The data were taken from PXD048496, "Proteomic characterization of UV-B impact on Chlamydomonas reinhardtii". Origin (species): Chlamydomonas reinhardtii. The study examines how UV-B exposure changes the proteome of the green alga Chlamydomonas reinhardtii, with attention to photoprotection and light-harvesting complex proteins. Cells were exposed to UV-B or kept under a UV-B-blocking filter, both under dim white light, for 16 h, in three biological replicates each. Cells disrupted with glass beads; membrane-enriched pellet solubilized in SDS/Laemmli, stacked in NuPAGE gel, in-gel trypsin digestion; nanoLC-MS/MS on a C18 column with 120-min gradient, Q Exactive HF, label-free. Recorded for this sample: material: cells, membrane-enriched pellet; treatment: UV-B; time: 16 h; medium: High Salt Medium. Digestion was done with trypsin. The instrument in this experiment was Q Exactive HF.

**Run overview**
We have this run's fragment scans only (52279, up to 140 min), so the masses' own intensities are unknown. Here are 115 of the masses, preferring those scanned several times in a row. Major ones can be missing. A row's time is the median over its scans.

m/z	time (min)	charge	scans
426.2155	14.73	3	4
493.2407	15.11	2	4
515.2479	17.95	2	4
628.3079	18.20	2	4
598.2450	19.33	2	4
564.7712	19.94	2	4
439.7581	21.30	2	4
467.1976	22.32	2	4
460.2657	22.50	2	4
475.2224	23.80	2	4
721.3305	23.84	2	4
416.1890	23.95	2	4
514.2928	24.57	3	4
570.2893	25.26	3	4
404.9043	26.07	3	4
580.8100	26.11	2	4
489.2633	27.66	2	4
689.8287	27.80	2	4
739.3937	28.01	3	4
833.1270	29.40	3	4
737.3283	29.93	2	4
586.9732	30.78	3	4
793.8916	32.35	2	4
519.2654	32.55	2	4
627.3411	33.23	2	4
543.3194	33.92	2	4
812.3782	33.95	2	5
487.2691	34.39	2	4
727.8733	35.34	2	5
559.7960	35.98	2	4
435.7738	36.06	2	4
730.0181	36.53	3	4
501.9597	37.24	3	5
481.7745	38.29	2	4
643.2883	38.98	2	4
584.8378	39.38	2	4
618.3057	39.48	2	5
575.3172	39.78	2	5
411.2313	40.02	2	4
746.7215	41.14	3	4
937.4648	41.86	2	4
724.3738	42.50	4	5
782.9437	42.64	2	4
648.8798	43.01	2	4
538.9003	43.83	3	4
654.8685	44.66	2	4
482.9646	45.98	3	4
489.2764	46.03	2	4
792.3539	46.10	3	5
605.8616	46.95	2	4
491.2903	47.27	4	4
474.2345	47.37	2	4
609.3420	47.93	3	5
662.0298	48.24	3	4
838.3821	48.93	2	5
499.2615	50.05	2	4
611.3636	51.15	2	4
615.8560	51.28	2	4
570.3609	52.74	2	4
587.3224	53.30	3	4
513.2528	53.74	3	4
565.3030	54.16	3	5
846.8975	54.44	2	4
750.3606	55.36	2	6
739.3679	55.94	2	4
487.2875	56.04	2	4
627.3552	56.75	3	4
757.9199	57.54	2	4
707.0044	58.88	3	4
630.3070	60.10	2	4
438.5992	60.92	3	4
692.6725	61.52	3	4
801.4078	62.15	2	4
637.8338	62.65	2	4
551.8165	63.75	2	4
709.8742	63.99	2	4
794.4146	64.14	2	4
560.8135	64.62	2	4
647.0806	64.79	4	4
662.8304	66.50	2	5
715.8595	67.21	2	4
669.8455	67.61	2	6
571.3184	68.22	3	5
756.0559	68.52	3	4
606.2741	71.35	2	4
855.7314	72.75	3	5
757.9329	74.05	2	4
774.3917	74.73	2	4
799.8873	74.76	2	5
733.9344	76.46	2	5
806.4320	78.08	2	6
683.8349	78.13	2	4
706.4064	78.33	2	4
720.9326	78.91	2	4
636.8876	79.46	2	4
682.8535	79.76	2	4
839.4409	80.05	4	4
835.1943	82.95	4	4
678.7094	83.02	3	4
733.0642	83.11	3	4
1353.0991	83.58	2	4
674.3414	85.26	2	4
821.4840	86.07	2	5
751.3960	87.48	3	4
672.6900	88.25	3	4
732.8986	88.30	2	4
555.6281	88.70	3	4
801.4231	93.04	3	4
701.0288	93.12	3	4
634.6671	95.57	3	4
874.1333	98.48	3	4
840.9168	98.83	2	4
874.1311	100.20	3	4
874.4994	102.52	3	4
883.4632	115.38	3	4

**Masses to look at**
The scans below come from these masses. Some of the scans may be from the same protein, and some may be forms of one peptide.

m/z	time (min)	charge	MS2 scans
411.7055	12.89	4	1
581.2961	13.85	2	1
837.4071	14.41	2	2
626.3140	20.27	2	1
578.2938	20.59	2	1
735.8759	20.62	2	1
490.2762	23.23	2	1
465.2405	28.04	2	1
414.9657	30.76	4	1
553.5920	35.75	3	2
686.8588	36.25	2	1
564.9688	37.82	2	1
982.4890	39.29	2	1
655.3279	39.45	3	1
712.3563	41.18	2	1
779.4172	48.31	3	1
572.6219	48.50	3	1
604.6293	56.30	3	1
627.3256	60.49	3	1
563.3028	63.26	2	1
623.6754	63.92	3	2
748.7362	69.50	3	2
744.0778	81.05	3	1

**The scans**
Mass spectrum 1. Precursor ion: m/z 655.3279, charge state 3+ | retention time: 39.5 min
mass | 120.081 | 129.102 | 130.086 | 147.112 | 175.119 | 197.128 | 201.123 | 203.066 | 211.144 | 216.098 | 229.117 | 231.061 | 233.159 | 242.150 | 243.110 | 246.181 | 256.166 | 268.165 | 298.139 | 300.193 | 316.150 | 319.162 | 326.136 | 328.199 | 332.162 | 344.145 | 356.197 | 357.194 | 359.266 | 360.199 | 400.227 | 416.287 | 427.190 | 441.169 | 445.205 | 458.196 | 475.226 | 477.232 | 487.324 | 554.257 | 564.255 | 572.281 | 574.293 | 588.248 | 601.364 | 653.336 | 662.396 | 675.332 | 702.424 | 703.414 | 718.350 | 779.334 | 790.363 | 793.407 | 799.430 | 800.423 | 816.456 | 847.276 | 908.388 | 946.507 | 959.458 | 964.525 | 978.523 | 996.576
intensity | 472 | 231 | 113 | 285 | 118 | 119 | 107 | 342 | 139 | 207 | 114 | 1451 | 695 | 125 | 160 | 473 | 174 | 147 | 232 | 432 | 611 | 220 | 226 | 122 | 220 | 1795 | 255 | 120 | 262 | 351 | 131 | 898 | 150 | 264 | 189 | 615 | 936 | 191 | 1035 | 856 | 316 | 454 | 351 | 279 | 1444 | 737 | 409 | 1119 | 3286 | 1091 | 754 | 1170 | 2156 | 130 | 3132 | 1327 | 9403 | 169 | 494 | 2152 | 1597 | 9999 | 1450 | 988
Labelled peaks: y1 +R 175.119 | y3 +AN 360.199 | y4 +D 475.226 | y5 +V 574.293 | y6 +T 675.332 | y7 +D 790.363 | b3 +IAA 256.166 | y4-NH3 458.196
Sequence: IAAYSLQEQGLDTVDANR (confidence 90%)
Source protein: GTP cyclohydrolase II (CHLRE_09g393900v5, A0A2K3DDB1)
Likely co-fragmented peptide: DDLFNTNAGIVK, charge 2, m/z 653.84; its peaks: y1 147.112 | b2 231.061 | y2 246.181 | b3 344.145 | y3 359.266 | y4 416.287 | y5 487.324 | y6 601.364 | y8 816.456

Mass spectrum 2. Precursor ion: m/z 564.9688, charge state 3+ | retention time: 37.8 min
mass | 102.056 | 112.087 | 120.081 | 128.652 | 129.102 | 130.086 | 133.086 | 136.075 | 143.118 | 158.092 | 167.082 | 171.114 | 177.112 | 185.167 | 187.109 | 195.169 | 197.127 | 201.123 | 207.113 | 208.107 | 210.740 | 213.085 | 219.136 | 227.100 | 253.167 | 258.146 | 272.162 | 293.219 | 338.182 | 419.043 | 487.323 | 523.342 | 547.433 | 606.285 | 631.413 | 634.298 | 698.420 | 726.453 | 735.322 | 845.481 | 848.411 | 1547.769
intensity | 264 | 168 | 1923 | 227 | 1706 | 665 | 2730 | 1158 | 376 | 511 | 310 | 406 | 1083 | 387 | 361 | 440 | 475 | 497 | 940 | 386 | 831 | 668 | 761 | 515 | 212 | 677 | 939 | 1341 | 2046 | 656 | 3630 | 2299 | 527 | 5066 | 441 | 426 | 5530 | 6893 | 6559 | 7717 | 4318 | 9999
Labelled peaks: y5 606.285 | y6 +E 735.322 | y7 +L 848.411 | b6 698.420 | b7 +F 845.481 | y1-NH3 158.092 | b2-NH3 253.167 | immonium E 102.056 | immonium R-NH3 112.087 | immonium F 120.081
Sequence: LRSEVLFLETNSER (confidence 90%)
Source protein: Uncharacterized protein (CHLRE_03g182600v5, A8JH69)

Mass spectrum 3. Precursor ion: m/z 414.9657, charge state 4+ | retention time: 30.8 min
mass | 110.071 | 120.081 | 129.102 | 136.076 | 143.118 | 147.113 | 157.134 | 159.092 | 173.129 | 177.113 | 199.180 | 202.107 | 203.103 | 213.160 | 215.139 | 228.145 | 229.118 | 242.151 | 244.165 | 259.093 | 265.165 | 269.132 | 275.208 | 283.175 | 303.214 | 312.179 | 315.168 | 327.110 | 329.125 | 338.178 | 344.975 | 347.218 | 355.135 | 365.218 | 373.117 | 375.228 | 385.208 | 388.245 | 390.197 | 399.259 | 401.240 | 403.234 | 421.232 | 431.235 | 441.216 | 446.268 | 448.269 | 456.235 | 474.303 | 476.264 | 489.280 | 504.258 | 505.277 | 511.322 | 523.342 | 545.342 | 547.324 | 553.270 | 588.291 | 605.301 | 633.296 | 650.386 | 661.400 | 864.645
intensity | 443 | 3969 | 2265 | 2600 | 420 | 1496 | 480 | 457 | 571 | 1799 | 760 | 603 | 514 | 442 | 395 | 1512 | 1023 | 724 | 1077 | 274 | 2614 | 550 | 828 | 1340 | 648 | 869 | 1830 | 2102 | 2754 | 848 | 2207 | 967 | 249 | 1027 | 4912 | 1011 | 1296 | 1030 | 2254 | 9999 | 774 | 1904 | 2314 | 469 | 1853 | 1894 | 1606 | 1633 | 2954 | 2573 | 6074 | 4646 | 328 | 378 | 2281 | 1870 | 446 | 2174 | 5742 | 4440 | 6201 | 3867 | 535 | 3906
Labelled peaks: y1 +K 147.113 | y2 +K 275.208 | y5 +DLF 650.386 | y7++ +NM(ox) 456.235 | y9+++ +EL 385.208 | b2 +AR 228.145 | b4 +FE 504.258 | b5 +E 633.296 | y1-H2O 129.102 | a3 347.218 | a4 476.264 | a5 605.301 | immonium F 120.081
Sequence: ARFEELNM(ox)DLFKK (confidence 99%)
Source protein: Uncharacterized protein (CHLRE_02g080700v5, A8I7T8)

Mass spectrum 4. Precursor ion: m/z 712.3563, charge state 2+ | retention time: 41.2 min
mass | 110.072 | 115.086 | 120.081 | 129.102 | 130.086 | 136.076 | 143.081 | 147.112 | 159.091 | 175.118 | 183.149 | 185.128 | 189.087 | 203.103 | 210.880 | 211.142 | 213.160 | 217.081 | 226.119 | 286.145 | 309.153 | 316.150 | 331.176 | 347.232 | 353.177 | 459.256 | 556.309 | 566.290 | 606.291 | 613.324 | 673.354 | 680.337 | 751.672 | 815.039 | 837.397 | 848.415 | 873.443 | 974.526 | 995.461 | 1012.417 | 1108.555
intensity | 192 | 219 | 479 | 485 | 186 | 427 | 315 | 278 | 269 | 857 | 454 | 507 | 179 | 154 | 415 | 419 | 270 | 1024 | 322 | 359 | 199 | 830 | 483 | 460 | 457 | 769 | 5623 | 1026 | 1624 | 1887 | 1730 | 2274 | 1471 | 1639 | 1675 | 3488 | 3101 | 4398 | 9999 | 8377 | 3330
Labelled peaks: y1 +R 175.118 | y5 606.291 | y7 +LE 848.415 | y8 +F 995.461 | y9 +L 1108.555 | b2 +SE 217.081 | b3 +V 316.150 | a2 189.087 | immonium F 120.081
Sequence: SEVLFLETNSER (confidence 99%)
Source protein: Uncharacterized protein (CHLRE_03g182600v5, A8JH69)

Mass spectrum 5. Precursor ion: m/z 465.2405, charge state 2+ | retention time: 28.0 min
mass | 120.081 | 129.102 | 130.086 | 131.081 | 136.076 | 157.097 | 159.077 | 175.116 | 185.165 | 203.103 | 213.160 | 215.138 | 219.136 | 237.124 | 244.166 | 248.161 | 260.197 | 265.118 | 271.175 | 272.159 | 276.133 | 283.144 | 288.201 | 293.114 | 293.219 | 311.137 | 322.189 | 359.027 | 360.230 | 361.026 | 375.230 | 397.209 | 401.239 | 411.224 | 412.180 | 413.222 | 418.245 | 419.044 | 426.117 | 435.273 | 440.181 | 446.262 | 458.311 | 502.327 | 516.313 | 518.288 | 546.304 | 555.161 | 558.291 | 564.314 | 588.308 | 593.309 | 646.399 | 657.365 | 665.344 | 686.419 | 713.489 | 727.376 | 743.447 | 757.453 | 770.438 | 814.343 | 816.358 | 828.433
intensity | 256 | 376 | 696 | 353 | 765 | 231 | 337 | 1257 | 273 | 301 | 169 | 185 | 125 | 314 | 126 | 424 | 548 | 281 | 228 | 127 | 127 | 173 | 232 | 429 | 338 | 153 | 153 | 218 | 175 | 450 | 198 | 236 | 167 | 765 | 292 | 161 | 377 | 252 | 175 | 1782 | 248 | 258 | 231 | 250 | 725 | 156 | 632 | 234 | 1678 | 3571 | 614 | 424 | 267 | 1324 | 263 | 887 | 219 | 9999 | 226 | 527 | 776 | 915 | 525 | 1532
Labelled peaks: y1 +R 175.116 | y2 +L 288.201 | y3 +F 435.273 | y4 +E 564.314 | y5 +Y 727.376 | y6 +T 828.433 | b2 +TT 203.103 | y2-NH3 271.175 | y3-NH3 418.245 | y4-H2O 546.304 | internal TY-CO 237.124 | internal TY 265.118 | internal YE 293.114 | internal YEF 440.181 | immonium F 120.081 | immonium Y 136.076
Sequence: TTYEFLR (confidence 99%)
Source protein: asparagine--tRNA ligase (CHLRE_03g193800v5, A0A2K3DYJ4)

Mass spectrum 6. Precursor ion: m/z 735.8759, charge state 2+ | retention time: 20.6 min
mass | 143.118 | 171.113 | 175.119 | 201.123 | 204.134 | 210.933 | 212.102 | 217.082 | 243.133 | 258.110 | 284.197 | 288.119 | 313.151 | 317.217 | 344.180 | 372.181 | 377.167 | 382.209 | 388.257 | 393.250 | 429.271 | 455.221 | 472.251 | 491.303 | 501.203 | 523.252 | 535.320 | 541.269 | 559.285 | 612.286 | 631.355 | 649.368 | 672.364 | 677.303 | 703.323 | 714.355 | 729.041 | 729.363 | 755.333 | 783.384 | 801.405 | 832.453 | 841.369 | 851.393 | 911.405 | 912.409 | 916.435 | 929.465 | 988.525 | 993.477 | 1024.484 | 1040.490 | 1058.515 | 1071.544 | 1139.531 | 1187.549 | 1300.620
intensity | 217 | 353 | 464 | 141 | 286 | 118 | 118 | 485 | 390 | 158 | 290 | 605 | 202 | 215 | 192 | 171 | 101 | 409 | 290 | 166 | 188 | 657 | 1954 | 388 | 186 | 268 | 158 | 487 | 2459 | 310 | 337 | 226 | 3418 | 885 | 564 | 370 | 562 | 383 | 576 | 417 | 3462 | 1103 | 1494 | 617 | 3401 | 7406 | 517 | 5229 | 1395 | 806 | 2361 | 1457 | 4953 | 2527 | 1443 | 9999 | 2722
Labelled peaks: y1 +R 175.119 | y4 +PEA 472.251 | y5 +S 559.285 | y6 +L 672.364 | y7 +E 801.405 | y8 +Q 929.465 | y9 +E 1058.515 | y10 +E 1187.549 | y11 +I 1300.620 | b2 +AV 171.113 | b3 +I 284.197 | y4-NH3 455.221 | y5-H2O 541.269 | y9-H2O 1040.490 | a2 143.118 | internal LS 201.123 | internal IE 243.133 | internal EQ 258.110
Sequence: AVIEEQELSPEAR (confidence 99%)
Source protein: MPN domain-containing protein (CHLRE_01g011500v5, A0A2K3E5K0)

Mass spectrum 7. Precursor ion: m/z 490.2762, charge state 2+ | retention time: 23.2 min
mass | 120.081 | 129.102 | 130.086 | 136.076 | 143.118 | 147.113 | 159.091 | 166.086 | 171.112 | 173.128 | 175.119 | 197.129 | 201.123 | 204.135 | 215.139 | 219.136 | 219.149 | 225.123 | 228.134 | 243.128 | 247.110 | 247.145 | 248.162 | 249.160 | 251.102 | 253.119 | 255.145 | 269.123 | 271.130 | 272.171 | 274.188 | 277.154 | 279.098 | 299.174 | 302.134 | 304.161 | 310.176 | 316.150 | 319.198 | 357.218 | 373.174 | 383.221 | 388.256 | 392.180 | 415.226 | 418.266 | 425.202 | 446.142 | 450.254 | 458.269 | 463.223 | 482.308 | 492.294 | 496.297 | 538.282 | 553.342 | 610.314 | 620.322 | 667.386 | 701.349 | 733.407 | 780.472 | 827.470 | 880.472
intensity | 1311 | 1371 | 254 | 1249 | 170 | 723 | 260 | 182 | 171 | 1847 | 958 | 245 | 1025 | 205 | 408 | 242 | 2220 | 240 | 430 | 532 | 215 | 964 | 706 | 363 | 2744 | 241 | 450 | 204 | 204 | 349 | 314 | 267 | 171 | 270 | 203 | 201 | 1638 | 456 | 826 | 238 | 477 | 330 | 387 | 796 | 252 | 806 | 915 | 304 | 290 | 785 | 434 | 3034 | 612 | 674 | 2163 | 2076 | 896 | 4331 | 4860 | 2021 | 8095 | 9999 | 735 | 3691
Labelled peaks: y1 +K 147.113 | y2 +T 248.162 | y3 +A 319.198 | y4 +V 418.266 | y6 +SD 620.322 | y7 +L 733.407 | y8 +F 880.472 | b2 +VF 247.145 | y1-H2O 129.102 | y1-NH3 130.086 | y4-NH3++ 201.123 | a2 219.149 | internal SDV 302.134 | internal LSD 316.150 | internal SDVA 373.174 | immonium F 120.081
Sequence: VFLSDVATK (confidence 99%)
Source protein: Fatty acid desaturase domain-containing protein (CHLRE_09g397250v5, A0A2K3DD32)

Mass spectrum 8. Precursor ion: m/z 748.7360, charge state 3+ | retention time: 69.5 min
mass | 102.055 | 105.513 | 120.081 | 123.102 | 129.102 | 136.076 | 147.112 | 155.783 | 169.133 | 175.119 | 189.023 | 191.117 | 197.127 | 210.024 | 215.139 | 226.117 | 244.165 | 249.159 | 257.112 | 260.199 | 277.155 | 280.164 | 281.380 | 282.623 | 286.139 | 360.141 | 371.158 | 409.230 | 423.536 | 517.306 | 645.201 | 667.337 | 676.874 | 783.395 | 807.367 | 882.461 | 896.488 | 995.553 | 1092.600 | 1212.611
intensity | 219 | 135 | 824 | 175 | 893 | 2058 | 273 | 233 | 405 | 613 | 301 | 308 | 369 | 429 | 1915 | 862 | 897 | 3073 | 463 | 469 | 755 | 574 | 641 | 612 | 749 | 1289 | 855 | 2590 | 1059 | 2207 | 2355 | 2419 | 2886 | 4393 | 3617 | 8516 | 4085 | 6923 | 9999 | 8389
Labelled peaks: y1 +K 147.112 | y2 +P 244.165 | y6 783.395 | y7 +I 896.488 | y8 +V 995.553 | y9 +P 1092.600 | b2 +YL 277.155 | y1-H2O 129.102 | a2 249.159 | internal PV-CO 169.133 | internal PV 197.127 | internal LT 215.139 | internal QP 226.117 | internal TEE 360.141 | immonium E 102.055 | immonium F 120.081 | immonium Y 136.076
Sequence: YLTEEIFKQPVIVYNYPK (confidence 90%)
Source protein: asparagine--tRNA ligase (CHLRE_03g193800v5, A0A2K3DYJ4)

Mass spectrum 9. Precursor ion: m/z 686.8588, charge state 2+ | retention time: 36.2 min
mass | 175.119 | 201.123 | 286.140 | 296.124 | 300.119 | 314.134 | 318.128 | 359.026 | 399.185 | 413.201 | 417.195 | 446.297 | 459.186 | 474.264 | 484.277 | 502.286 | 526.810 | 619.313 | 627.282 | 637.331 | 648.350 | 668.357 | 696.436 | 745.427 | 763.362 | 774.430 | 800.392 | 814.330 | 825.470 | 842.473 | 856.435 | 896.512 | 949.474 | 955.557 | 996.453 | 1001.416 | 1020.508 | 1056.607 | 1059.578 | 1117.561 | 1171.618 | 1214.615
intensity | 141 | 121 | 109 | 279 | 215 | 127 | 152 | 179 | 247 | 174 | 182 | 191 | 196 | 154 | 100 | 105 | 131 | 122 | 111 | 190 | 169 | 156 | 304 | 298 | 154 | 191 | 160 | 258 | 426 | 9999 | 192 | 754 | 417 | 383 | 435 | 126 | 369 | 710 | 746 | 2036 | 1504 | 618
Labelled peaks: y4 446.297 | y6 +HL 696.436 | y7 +E 825.470 | y8 +A 896.512 | y9 +Y 1059.578 | b3 +(fo)-SPT 314.134 | b7 814.330 | b3-H2O 296.124 | b4-H2O 459.186 | b9-H2O 996.453 | a3 286.140
Sequence: (fo)-SPTYAEHLSVIK (confidence 85%)
Source protein: Peroxisomal biogenesis factor 11 (CHLRE_06g263300v5, A0A2K3DMT5)

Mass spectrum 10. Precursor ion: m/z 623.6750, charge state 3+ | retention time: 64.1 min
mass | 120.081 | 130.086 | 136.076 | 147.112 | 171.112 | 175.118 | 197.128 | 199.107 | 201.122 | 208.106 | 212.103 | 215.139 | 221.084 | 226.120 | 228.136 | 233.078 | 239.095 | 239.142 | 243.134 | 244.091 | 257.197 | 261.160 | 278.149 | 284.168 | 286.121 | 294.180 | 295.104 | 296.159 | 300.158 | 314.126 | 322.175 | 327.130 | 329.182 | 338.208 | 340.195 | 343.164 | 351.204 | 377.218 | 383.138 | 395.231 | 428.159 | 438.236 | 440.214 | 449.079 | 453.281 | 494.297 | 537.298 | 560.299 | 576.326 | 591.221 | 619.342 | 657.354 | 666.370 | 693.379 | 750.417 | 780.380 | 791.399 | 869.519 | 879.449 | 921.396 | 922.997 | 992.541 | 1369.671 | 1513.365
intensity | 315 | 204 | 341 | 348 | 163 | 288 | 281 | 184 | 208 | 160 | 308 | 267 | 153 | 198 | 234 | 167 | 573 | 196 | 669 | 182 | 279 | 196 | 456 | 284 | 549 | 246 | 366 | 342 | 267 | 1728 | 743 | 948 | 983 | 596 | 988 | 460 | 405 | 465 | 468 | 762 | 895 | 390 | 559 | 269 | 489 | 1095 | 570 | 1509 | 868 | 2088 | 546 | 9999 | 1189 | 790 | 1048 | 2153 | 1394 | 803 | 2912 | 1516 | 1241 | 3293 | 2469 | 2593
Labelled peaks: y1 +K 147.112 | y3 +QY 438.236 | y4 +V 537.298 | y6 +NE 780.380 | y7 +V 879.449 | y8 +L 992.541 | y11++ +PNK 666.370 | b3 +(pyro)-QIL 338.208 | y1-NH3 130.086 | y11-H2O++ 657.354 | y12-NH3++ 693.379 | a2 197.128 | internal PN 212.103 | internal LE-CO 215.139 | internal VQ 228.136 | internal LE 243.134 | internal NE 244.091 | internal PNK 340.195 | internal PNKL 453.281 | immonium Y 136.076
Sequence: (pyro)-QILEAPNKLVNEVQYK (confidence 99%)
Source protein: Plastid lipid-associated protein/fibrillin conserved domain-containing protein (CHLRE_07g325736v5, A0A2K3DJF7)

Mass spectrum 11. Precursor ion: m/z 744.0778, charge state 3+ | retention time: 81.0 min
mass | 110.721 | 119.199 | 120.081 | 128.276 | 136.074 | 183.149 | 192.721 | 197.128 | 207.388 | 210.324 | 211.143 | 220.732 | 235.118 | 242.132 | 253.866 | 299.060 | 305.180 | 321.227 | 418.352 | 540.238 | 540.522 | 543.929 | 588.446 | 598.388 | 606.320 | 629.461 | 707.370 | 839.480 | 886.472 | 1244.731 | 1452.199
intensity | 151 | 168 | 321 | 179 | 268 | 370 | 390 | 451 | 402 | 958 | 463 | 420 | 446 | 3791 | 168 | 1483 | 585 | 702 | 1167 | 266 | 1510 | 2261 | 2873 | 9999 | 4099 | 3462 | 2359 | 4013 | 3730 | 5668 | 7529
Labelled peaks: y3 +TGK 305.180 | y6 +PGF 606.320 | y7 +T 707.370 | y12 1244.731 | b7 839.480 | immonium F 120.081
Sequence: VMRPLELM(ox)TPLLITPGFTGK (confidence 90%)
Source protein: Peroxisomal biogenesis factor 11 (CHLRE_06g263300v5, A0A2K3DMT5)

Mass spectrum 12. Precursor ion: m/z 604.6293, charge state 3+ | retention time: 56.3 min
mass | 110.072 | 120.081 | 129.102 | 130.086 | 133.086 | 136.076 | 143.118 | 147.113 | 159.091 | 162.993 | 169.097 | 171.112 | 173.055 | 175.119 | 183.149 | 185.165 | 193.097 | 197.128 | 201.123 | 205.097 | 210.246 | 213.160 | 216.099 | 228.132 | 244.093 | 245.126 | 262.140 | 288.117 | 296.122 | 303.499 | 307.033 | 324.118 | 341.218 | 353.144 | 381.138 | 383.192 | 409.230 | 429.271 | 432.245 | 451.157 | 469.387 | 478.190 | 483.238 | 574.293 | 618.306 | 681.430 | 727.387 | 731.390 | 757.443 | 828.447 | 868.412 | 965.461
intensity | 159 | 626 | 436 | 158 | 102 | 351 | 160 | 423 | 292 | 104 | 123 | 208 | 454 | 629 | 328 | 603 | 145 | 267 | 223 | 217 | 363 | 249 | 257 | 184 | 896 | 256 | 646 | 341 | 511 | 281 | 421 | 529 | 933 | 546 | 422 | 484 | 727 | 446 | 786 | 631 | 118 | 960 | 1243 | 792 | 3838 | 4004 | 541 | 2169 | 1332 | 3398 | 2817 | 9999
Labelled peaks: y1 +R 175.119 | y3 +PH 409.230 | y7 868.412 | y8 +P 965.461 | y8++ 483.238 | b2 +DG 173.055 | b3 +A 244.093 | a3 216.099 | immonium H 110.072 | immonium F 120.081
Sequence: DGALELTFPAEVC(cam)PHR (confidence 90%)
Source protein: Uncharacterized protein (CHLRE_07g332300v5, A0A2K3DJX6)

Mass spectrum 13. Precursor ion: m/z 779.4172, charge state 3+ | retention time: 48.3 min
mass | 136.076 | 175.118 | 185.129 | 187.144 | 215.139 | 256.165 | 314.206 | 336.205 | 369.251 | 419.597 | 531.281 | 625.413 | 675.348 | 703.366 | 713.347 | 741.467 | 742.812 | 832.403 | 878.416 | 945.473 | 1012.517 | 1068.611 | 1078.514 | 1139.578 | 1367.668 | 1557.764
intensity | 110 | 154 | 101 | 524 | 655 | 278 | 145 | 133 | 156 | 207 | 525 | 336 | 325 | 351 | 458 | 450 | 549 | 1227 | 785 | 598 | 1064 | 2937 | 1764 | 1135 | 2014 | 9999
Labelled peaks: y5 531.281 | y7 +AT 703.366 | y8 +E 832.403 | y9 +L 945.473 | y11 +GH 1139.578 | y13 +VE 1367.668 | b2 +TL 215.139 | b3 +V 314.206 | b11 1068.611 | y13-H2O++ 675.348 | a2 187.144
Sequence: TLVPTGTSVLVEGHLEATPEGTK (confidence 90%)
Source protein: asparagine--tRNA ligase (CHLRE_03g193800v5, A0A2K3DYJ4)

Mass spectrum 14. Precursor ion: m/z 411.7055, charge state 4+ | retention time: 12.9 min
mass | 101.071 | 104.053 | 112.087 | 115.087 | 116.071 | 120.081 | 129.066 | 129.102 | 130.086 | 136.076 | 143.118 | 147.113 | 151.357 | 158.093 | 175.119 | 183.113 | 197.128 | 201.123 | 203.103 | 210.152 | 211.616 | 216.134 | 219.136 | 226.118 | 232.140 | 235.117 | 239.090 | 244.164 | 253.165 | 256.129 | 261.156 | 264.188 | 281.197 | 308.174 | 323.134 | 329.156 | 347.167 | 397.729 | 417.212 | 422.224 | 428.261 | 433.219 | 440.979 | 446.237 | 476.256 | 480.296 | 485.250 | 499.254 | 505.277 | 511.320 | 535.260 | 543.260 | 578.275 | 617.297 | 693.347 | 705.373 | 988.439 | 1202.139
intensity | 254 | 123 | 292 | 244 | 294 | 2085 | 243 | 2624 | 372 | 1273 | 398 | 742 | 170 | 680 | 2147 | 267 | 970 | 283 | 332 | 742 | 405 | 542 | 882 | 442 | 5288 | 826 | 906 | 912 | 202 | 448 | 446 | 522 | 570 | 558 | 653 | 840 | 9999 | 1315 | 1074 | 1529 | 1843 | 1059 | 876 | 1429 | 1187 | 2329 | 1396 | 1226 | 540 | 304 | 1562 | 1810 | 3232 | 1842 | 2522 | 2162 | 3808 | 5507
Labelled peaks: y1 +R 175.119 | y2 +G 232.140 | y3 +D 347.167 | y4 +V 446.237 | b2 +SK 216.134 | b8++ 499.254 | b11+++ +SNV 433.219 | y1-NH3 158.093 | y3-H2O 329.156 | immonium R-NH3 112.087 | immonium F 120.081
Sequence: SKFKEETFSNVDGR (confidence 90%)
Source protein: Uncharacterized protein (CHLRE_01g004450v5, A0A2K3E4Y0)

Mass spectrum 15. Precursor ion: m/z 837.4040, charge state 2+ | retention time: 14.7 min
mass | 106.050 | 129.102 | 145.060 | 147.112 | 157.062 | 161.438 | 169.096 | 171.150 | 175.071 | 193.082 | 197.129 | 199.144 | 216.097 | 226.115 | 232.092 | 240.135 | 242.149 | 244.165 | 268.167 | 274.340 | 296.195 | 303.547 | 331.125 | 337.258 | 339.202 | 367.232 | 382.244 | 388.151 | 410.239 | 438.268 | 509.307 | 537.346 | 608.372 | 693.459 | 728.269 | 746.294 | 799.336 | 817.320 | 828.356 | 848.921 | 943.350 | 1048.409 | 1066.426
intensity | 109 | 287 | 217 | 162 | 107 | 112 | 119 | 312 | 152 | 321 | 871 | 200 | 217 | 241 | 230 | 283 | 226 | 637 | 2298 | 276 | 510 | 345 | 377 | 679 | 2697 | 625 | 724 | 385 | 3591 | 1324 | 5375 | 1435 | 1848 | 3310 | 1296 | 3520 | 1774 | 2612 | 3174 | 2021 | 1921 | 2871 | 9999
Labelled peaks: y1 +S 106.050 | y2 +S 193.082 | y13 1066.426 | b2 +VV 199.144 | b3 +P 296.195 | b6 +VAA 537.346 | b7 +A 608.372 | y2-H2O 175.071 | y3-H2O 232.092 | y13-H2O 1048.409 | a2 171.150 | internal AGS 216.097 | internal AAP 240.135 | internal VAA 242.149 | internal PVA 268.167 | internal GSDA 331.125 | internal PVAA 339.202 | internal VPVA 367.232 | internal PVAAA 410.239
Sequence: VVPVAAAPAGSSSGSDAGSS (confidence 90%)
Source protein: GTP cyclohydrolase II (CHLRE_09g393900v5, A0A2K3DDB1)

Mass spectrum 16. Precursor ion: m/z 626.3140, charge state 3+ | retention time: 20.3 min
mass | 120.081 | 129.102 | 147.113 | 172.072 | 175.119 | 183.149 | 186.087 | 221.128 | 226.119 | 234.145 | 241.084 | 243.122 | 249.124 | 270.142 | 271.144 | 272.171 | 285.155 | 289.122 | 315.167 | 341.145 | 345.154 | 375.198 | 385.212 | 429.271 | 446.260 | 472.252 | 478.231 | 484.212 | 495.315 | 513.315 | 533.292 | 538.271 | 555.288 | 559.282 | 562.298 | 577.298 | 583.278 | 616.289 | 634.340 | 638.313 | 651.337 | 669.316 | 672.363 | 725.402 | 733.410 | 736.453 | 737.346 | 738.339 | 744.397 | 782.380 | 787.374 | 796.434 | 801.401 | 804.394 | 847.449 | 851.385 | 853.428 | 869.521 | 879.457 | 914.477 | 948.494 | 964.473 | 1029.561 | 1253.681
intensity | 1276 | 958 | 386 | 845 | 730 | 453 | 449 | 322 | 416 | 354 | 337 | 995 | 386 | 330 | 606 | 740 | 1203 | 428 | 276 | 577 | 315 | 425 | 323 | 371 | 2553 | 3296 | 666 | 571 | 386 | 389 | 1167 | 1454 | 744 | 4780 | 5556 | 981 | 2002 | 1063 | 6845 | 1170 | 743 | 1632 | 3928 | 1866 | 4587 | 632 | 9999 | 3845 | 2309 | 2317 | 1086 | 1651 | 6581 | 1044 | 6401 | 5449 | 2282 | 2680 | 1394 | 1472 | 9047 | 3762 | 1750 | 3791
Compared with scan 6, this peptide measures about 406.18 Da heavier. Recurring here: that scan's y1, y4, y5, y6 and y7. Shifted by that mass: scan 6's b2 to 577.298 (b5 here).
Labelled peaks: y1 +R 175.119 | y3 +EA 375.198 | y4 +P 472.252 | y5 +S 559.282 | y6 +L 672.363 | y7 +E 801.401 | b4 478.231 | b5 +V 577.298 | y5-H2O++ 271.144
Sequence: YDKAVIEEQELSPEAR (confidence 95%)
Source protein: MPN domain-containing protein (CHLRE_01g011500v5, A0A2K3E5K0)

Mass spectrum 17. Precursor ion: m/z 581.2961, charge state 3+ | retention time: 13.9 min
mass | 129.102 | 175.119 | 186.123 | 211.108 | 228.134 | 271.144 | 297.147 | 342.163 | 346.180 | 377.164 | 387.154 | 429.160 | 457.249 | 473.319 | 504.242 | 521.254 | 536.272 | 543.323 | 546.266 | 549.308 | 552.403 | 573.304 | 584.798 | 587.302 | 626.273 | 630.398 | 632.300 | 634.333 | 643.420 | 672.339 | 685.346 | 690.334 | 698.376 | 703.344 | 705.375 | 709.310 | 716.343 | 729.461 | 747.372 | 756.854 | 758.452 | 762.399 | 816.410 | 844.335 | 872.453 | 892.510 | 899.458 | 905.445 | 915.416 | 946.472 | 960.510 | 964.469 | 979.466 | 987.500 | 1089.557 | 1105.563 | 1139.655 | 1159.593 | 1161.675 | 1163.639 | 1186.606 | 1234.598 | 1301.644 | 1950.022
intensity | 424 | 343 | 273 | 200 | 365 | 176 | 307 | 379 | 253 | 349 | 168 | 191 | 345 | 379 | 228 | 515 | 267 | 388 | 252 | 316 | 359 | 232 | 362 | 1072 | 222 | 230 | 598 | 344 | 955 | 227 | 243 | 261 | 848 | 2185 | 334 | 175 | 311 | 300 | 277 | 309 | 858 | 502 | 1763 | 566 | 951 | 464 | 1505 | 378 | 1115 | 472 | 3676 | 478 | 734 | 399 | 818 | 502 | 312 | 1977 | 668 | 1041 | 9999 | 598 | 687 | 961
Labelled peaks: y1 +R 175.119 | y4 +AVK 473.319 | y6 +GL 643.420 | y7 +D 758.452 | y9 +SD 960.510 | y10 +E 1089.557 | y11 +P 1186.606 | y12 +D 1301.644 | b2 +VQ 228.134 | y10-H2O++ 536.272 | y11-H2O++ 584.798 | b2-NH3 211.108 | internal DPES 429.160
Sequence: VQNVDPESDDGLAVKR (confidence 99%)
Source protein: Mitochondrial NADH:ubiquinone oxidoreductase 19 kDa subunit (CHLRE_02g100200v5, Q6QAY1)

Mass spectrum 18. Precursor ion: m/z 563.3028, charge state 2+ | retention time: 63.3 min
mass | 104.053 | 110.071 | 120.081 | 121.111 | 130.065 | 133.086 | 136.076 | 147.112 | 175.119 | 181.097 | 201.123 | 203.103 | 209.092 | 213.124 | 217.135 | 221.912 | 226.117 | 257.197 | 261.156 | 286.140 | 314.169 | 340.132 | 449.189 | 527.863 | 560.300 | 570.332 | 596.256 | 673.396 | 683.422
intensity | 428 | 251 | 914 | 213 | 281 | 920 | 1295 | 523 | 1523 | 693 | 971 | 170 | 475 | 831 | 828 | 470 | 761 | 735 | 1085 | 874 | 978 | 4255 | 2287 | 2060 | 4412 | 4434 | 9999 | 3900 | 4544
Labelled peaks: y1 +K 147.112 | y2 +N 261.156 | y5 +EAV 560.300 | y6 +L 673.396 | b2 +(pyro)-QP 209.092 | b3 +M 340.132 | a2 181.097 | internal LEA 314.169 | immonium M 104.053
Sequence: (pyro)-QPMLLEAVNK (confidence 99%)
Source protein: Peroxisomal biogenesis factor 11 (CHLRE_06g263300v5, A0A2K3DMT5)

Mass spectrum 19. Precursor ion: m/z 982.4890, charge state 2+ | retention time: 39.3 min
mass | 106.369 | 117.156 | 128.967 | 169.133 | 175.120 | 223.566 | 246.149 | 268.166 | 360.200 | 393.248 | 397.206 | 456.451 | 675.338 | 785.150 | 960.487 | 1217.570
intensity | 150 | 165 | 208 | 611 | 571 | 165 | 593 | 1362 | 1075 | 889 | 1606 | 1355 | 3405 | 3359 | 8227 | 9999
The same neutral mass as scan 1, in a different charge state and at about the same time. The peaks in common include scan 1's y1, y3 and y6.
Labelled peaks: y1 +R 175.120 | y3 +AN 360.200 | y6 +TVD 675.338 | y9 +GLD 960.487 | y11 +EQ 1217.570
Sequence: IAAYSLQEQGLDTVDANR (confidence 90%)
Source protein: GTP cyclohydrolase II (CHLRE_09g393900v5, A0A2K3DDB1)

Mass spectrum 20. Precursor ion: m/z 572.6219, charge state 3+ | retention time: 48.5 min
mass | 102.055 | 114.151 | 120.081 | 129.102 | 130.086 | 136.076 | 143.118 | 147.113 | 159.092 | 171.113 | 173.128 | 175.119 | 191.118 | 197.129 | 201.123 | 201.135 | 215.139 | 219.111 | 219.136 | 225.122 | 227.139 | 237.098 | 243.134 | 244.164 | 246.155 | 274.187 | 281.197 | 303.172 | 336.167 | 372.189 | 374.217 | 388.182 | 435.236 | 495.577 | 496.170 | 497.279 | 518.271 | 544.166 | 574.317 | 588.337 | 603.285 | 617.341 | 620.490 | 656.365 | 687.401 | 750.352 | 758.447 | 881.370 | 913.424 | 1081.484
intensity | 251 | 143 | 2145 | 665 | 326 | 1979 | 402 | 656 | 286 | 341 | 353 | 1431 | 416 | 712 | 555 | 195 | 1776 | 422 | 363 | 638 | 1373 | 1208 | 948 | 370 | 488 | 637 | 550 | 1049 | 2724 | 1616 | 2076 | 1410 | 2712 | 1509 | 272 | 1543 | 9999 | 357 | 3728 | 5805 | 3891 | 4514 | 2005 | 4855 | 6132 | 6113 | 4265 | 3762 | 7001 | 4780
Labelled peaks: y1 +R 175.119 | y3 +AQ 374.217 | y5 +ND 603.285 | y6 +F 750.352 | y7 +Y 913.424 | b2 +(fo)-HA 237.098 | b3 +V 336.167 | b4 +V 435.236 | b5-H2O 518.271 | b6-H2O 617.341 | internal AV-CO 143.118 | internal AV 171.113 | internal VT-CO 173.128 | internal VP 197.129 | internal VT 201.123 | immonium F 120.081 | immonium Y 136.076
Sequence: (fo)-HAVVTVPAYFNDAQR (confidence 85%)
Source protein: Uncharacterized protein (CHLRE_02g080700v5, A8I7T8)

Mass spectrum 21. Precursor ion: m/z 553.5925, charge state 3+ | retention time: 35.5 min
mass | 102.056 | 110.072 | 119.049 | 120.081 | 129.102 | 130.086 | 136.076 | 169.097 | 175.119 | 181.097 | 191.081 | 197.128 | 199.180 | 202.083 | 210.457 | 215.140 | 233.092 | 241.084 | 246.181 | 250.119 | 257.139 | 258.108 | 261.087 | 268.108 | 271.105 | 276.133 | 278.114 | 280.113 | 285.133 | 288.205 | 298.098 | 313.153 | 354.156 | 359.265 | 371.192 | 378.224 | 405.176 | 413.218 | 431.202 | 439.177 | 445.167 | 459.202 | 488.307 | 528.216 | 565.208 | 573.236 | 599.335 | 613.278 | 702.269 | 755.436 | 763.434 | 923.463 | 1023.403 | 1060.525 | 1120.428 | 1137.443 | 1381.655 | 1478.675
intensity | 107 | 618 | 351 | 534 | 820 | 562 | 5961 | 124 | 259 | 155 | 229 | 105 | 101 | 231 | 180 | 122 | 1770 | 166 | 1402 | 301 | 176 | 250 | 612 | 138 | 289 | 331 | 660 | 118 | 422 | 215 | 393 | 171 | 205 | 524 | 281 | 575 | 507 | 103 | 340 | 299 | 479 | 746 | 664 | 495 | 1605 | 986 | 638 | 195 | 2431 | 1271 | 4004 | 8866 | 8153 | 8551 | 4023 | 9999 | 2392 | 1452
Labelled peaks: y2 +VK 246.181 | y3 +I 359.265 | y4 +E 488.307 | y6 +FQ 763.434 | y7 +C(cam) 923.463 | y8 +H 1060.525 | y11 +SSF 1381.655 | b2 +YN 278.114 | y1-H2O 129.102 | y1-NH3 130.086 | y5-NH3 599.335 | y12-NH3 1478.675 | b2-NH3 261.087 | a2 250.119 | internal NS 202.083 | internal FH-CO 257.139 | internal QE 258.108 | internal FQ 276.133 | internal FH 285.133 | internal HC(cam) 298.098 | internal QEI 371.192 | internal FQE 405.176 | internal FHC(cam) 445.167 | internal SSFH 459.202 | internal C(cam)FQE 565.208 | immonium E 102.056 | immonium H 110.072 | immonium F 120.081 | immonium Y 136.076
Sequence: YNSSFHC(cam)FQEIVK (confidence 99%)
Source protein: ADP,ATP carrier protein (ABT, P27080)

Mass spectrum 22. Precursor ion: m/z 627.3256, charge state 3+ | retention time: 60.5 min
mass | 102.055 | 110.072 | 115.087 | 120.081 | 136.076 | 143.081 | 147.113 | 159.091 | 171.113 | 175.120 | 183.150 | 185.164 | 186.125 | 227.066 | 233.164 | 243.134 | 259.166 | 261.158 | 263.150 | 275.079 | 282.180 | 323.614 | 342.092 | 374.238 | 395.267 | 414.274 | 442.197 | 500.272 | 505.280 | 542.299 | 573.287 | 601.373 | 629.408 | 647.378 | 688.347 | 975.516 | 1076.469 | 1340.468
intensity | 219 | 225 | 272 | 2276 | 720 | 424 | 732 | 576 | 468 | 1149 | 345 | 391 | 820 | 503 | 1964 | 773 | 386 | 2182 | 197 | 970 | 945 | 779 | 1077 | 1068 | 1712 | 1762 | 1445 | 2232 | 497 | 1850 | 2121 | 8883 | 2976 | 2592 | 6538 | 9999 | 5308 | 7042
Labelled peaks: y1 +K 147.113 | y8 975.516 | b2 +FL 261.158 | b3 +L 374.238 | a2 233.164 | immonium E 102.055 | immonium F 120.081
Sequence: FLLENC(cam)KPDLEFINK (confidence 90%)
Source protein: asparagine--tRNA ligase (CHLRE_03g193800v5, A0A2K3DYJ4)

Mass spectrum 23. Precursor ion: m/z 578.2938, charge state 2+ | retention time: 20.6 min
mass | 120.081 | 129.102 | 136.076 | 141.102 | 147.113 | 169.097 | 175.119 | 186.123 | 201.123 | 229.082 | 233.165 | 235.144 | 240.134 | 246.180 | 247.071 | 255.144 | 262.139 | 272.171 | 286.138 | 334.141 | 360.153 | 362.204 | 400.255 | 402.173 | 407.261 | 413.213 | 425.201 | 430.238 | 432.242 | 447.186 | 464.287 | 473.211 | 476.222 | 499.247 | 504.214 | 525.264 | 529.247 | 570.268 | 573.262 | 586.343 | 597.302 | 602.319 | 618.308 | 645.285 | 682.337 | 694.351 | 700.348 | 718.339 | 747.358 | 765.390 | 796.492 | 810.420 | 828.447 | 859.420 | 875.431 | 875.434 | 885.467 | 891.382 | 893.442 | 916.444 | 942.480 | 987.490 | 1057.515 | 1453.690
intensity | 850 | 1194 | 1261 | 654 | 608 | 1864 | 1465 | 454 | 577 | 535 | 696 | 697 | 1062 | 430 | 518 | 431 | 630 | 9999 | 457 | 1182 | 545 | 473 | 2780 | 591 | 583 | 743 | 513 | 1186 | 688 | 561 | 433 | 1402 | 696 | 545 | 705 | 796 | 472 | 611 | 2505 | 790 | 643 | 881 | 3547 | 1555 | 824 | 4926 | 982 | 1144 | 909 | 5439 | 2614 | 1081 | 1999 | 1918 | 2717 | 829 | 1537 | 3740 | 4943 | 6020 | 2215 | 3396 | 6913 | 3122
Labelled peaks: y1 +R 175.119 | y2 +P 272.171 | y8 916.444 | y9 +A 987.490 | b2 +PA 169.097 | b3 +A 240.134 | b6 +PTS 525.264 | y2-NH3 255.144 | y6-H2O 700.348 | a2 141.102 | internal PTS 286.138 | internal PFD 360.153 | internal SPFD 447.186 | internal PTSPFD 645.285 | immonium F 120.081
Sequence: PAAPTSPFDPR (confidence 99%)
Source protein: Plastid lipid-associated protein/fibrillin conserved domain-containing protein (CHLRE_07g325736v5, A0A2K3DJF7)

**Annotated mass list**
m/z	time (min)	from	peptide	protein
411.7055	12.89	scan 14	SKFKEETFSNVDGR	Uncharacterized protein (A0A2K3E4Y0)
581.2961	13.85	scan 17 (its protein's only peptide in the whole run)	VQNVDPESDDGLAVKR	Mitochondrial NADH:ubiquinone oxidoreductase 19 kDa subunit (Q6QAY1) (rests on one peptide)
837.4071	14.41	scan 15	VVPVAAAPAGSSSGSDAGSS	GTP cyclohydrolase II (A0A2K3DDB1)
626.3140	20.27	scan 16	YDKAVIEEQELSPEAR	MPN domain-containing protein (A0A2K3E5K0)
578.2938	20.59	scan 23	PAAPTSPFDPR	Plastid lipid-associated protein/fibrillin conserved domain-containing protein (A0A2K3DJF7)
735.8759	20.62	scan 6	AVIEEQELSPEAR	MPN domain-containing protein (A0A2K3E5K0)
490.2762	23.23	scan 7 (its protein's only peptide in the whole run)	VFLSDVATK	Fatty acid desaturase domain-containing protein (A0A2K3DD32) (rests on one peptide)
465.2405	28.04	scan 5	TTYEFLR	asparagine--tRNA ligase (A0A2K3DYJ4)
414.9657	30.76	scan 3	ARFEELNM(ox)DLFKK	Uncharacterized protein (A8I7T8)
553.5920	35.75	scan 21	YNSSFHC(cam)FQEIVK	ABT
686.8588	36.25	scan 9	(fo)-SPTYAEHLSVIK	Peroxisomal biogenesis factor 11 (A0A2K3DMT5)
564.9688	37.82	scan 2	LRSEVLFLETNSER	Uncharacterized protein (A8JH69)
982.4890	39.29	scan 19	IAAYSLQEQGLDTVDANR	GTP cyclohydrolase II (A0A2K3DDB1)
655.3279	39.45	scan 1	IAAYSLQEQGLDTVDANR	GTP cyclohydrolase II (A0A2K3DDB1)
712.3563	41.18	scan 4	SEVLFLETNSER	Uncharacterized protein (A8JH69)
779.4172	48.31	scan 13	TLVPTGTSVLVEGHLEATPEGTK	asparagine--tRNA ligase (A0A2K3DYJ4)
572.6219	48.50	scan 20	(fo)-HAVVTVPAYFNDAQR	Uncharacterized protein (A8I7T8)
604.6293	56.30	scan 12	DGALELTFPAEVC(cam)PHR	Uncharacterized protein (A0A2K3DJX6)
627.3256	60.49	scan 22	FLLENC(cam)KPDLEFINK	asparagine--tRNA ligase (A0A2K3DYJ4)
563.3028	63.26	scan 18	(pyro)-QPMLLEAVNK	Peroxisomal biogenesis factor 11 (A0A2K3DMT5)
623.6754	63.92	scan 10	(pyro)-QILEAPNKLVNEVQYK	Plastid lipid-associated protein/fibrillin conserved domain-containing protein (A0A2K3DJF7)
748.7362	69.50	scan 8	YLTEEIFKQPVIVYNYPK	asparagine--tRNA ligase (A0A2K3DYJ4)
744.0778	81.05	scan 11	VMRPLELM(ox)TPLLITPGFTGK	Peroxisomal biogenesis factor 11 (A0A2K3DMT5)

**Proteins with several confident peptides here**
- Scans 1, 15 and 19: 2 peptides of GTP cyclohydrolase II (CHLRE_09g393900v5, A0A2K3DDB1). These scans cover residues 186-203 and 437-456 of its 456 residues.
- Scans 2 and 4: 2 peptides of Uncharacterized protein (CHLRE_03g182600v5, A8JH69). These scans cover residues 210-223 of its 311 residues.
- Scans 3 and 20: 2 peptides of Uncharacterized protein (CHLRE_02g080700v5, A8I7T8). These scans cover residues 167-181 and 325-337 of its 656 residues.
- Scans 5, 8, 13 and 22: 4 peptides of asparagine--tRNA ligase (CHLRE_03g193800v5, A0A2K3DYJ4). These scans cover residues 22-44, 72-78, 306-320 and 378-395 of its 500 residues.
- Scans 6 and 16: 2 peptides of MPN domain-containing protein (CHLRE_01g011500v5, A0A2K3E5K0). These scans cover residues 256-271 of its 310 residues.
- Scans 9, 11 and 18: 3 peptides of Peroxisomal biogenesis factor 11 (CHLRE_06g263300v5, A0A2K3DMT5). These scans cover residues 2-13 and 60-89 of its 234 residues.
- Scans 10 and 23: 2 peptides of Plastid lipid-associated protein/fibrillin conserved domain-containing protein (CHLRE_07g325736v5, A0A2K3DJF7). These scans cover residues 57-67 and 152-167 of its 530 residues.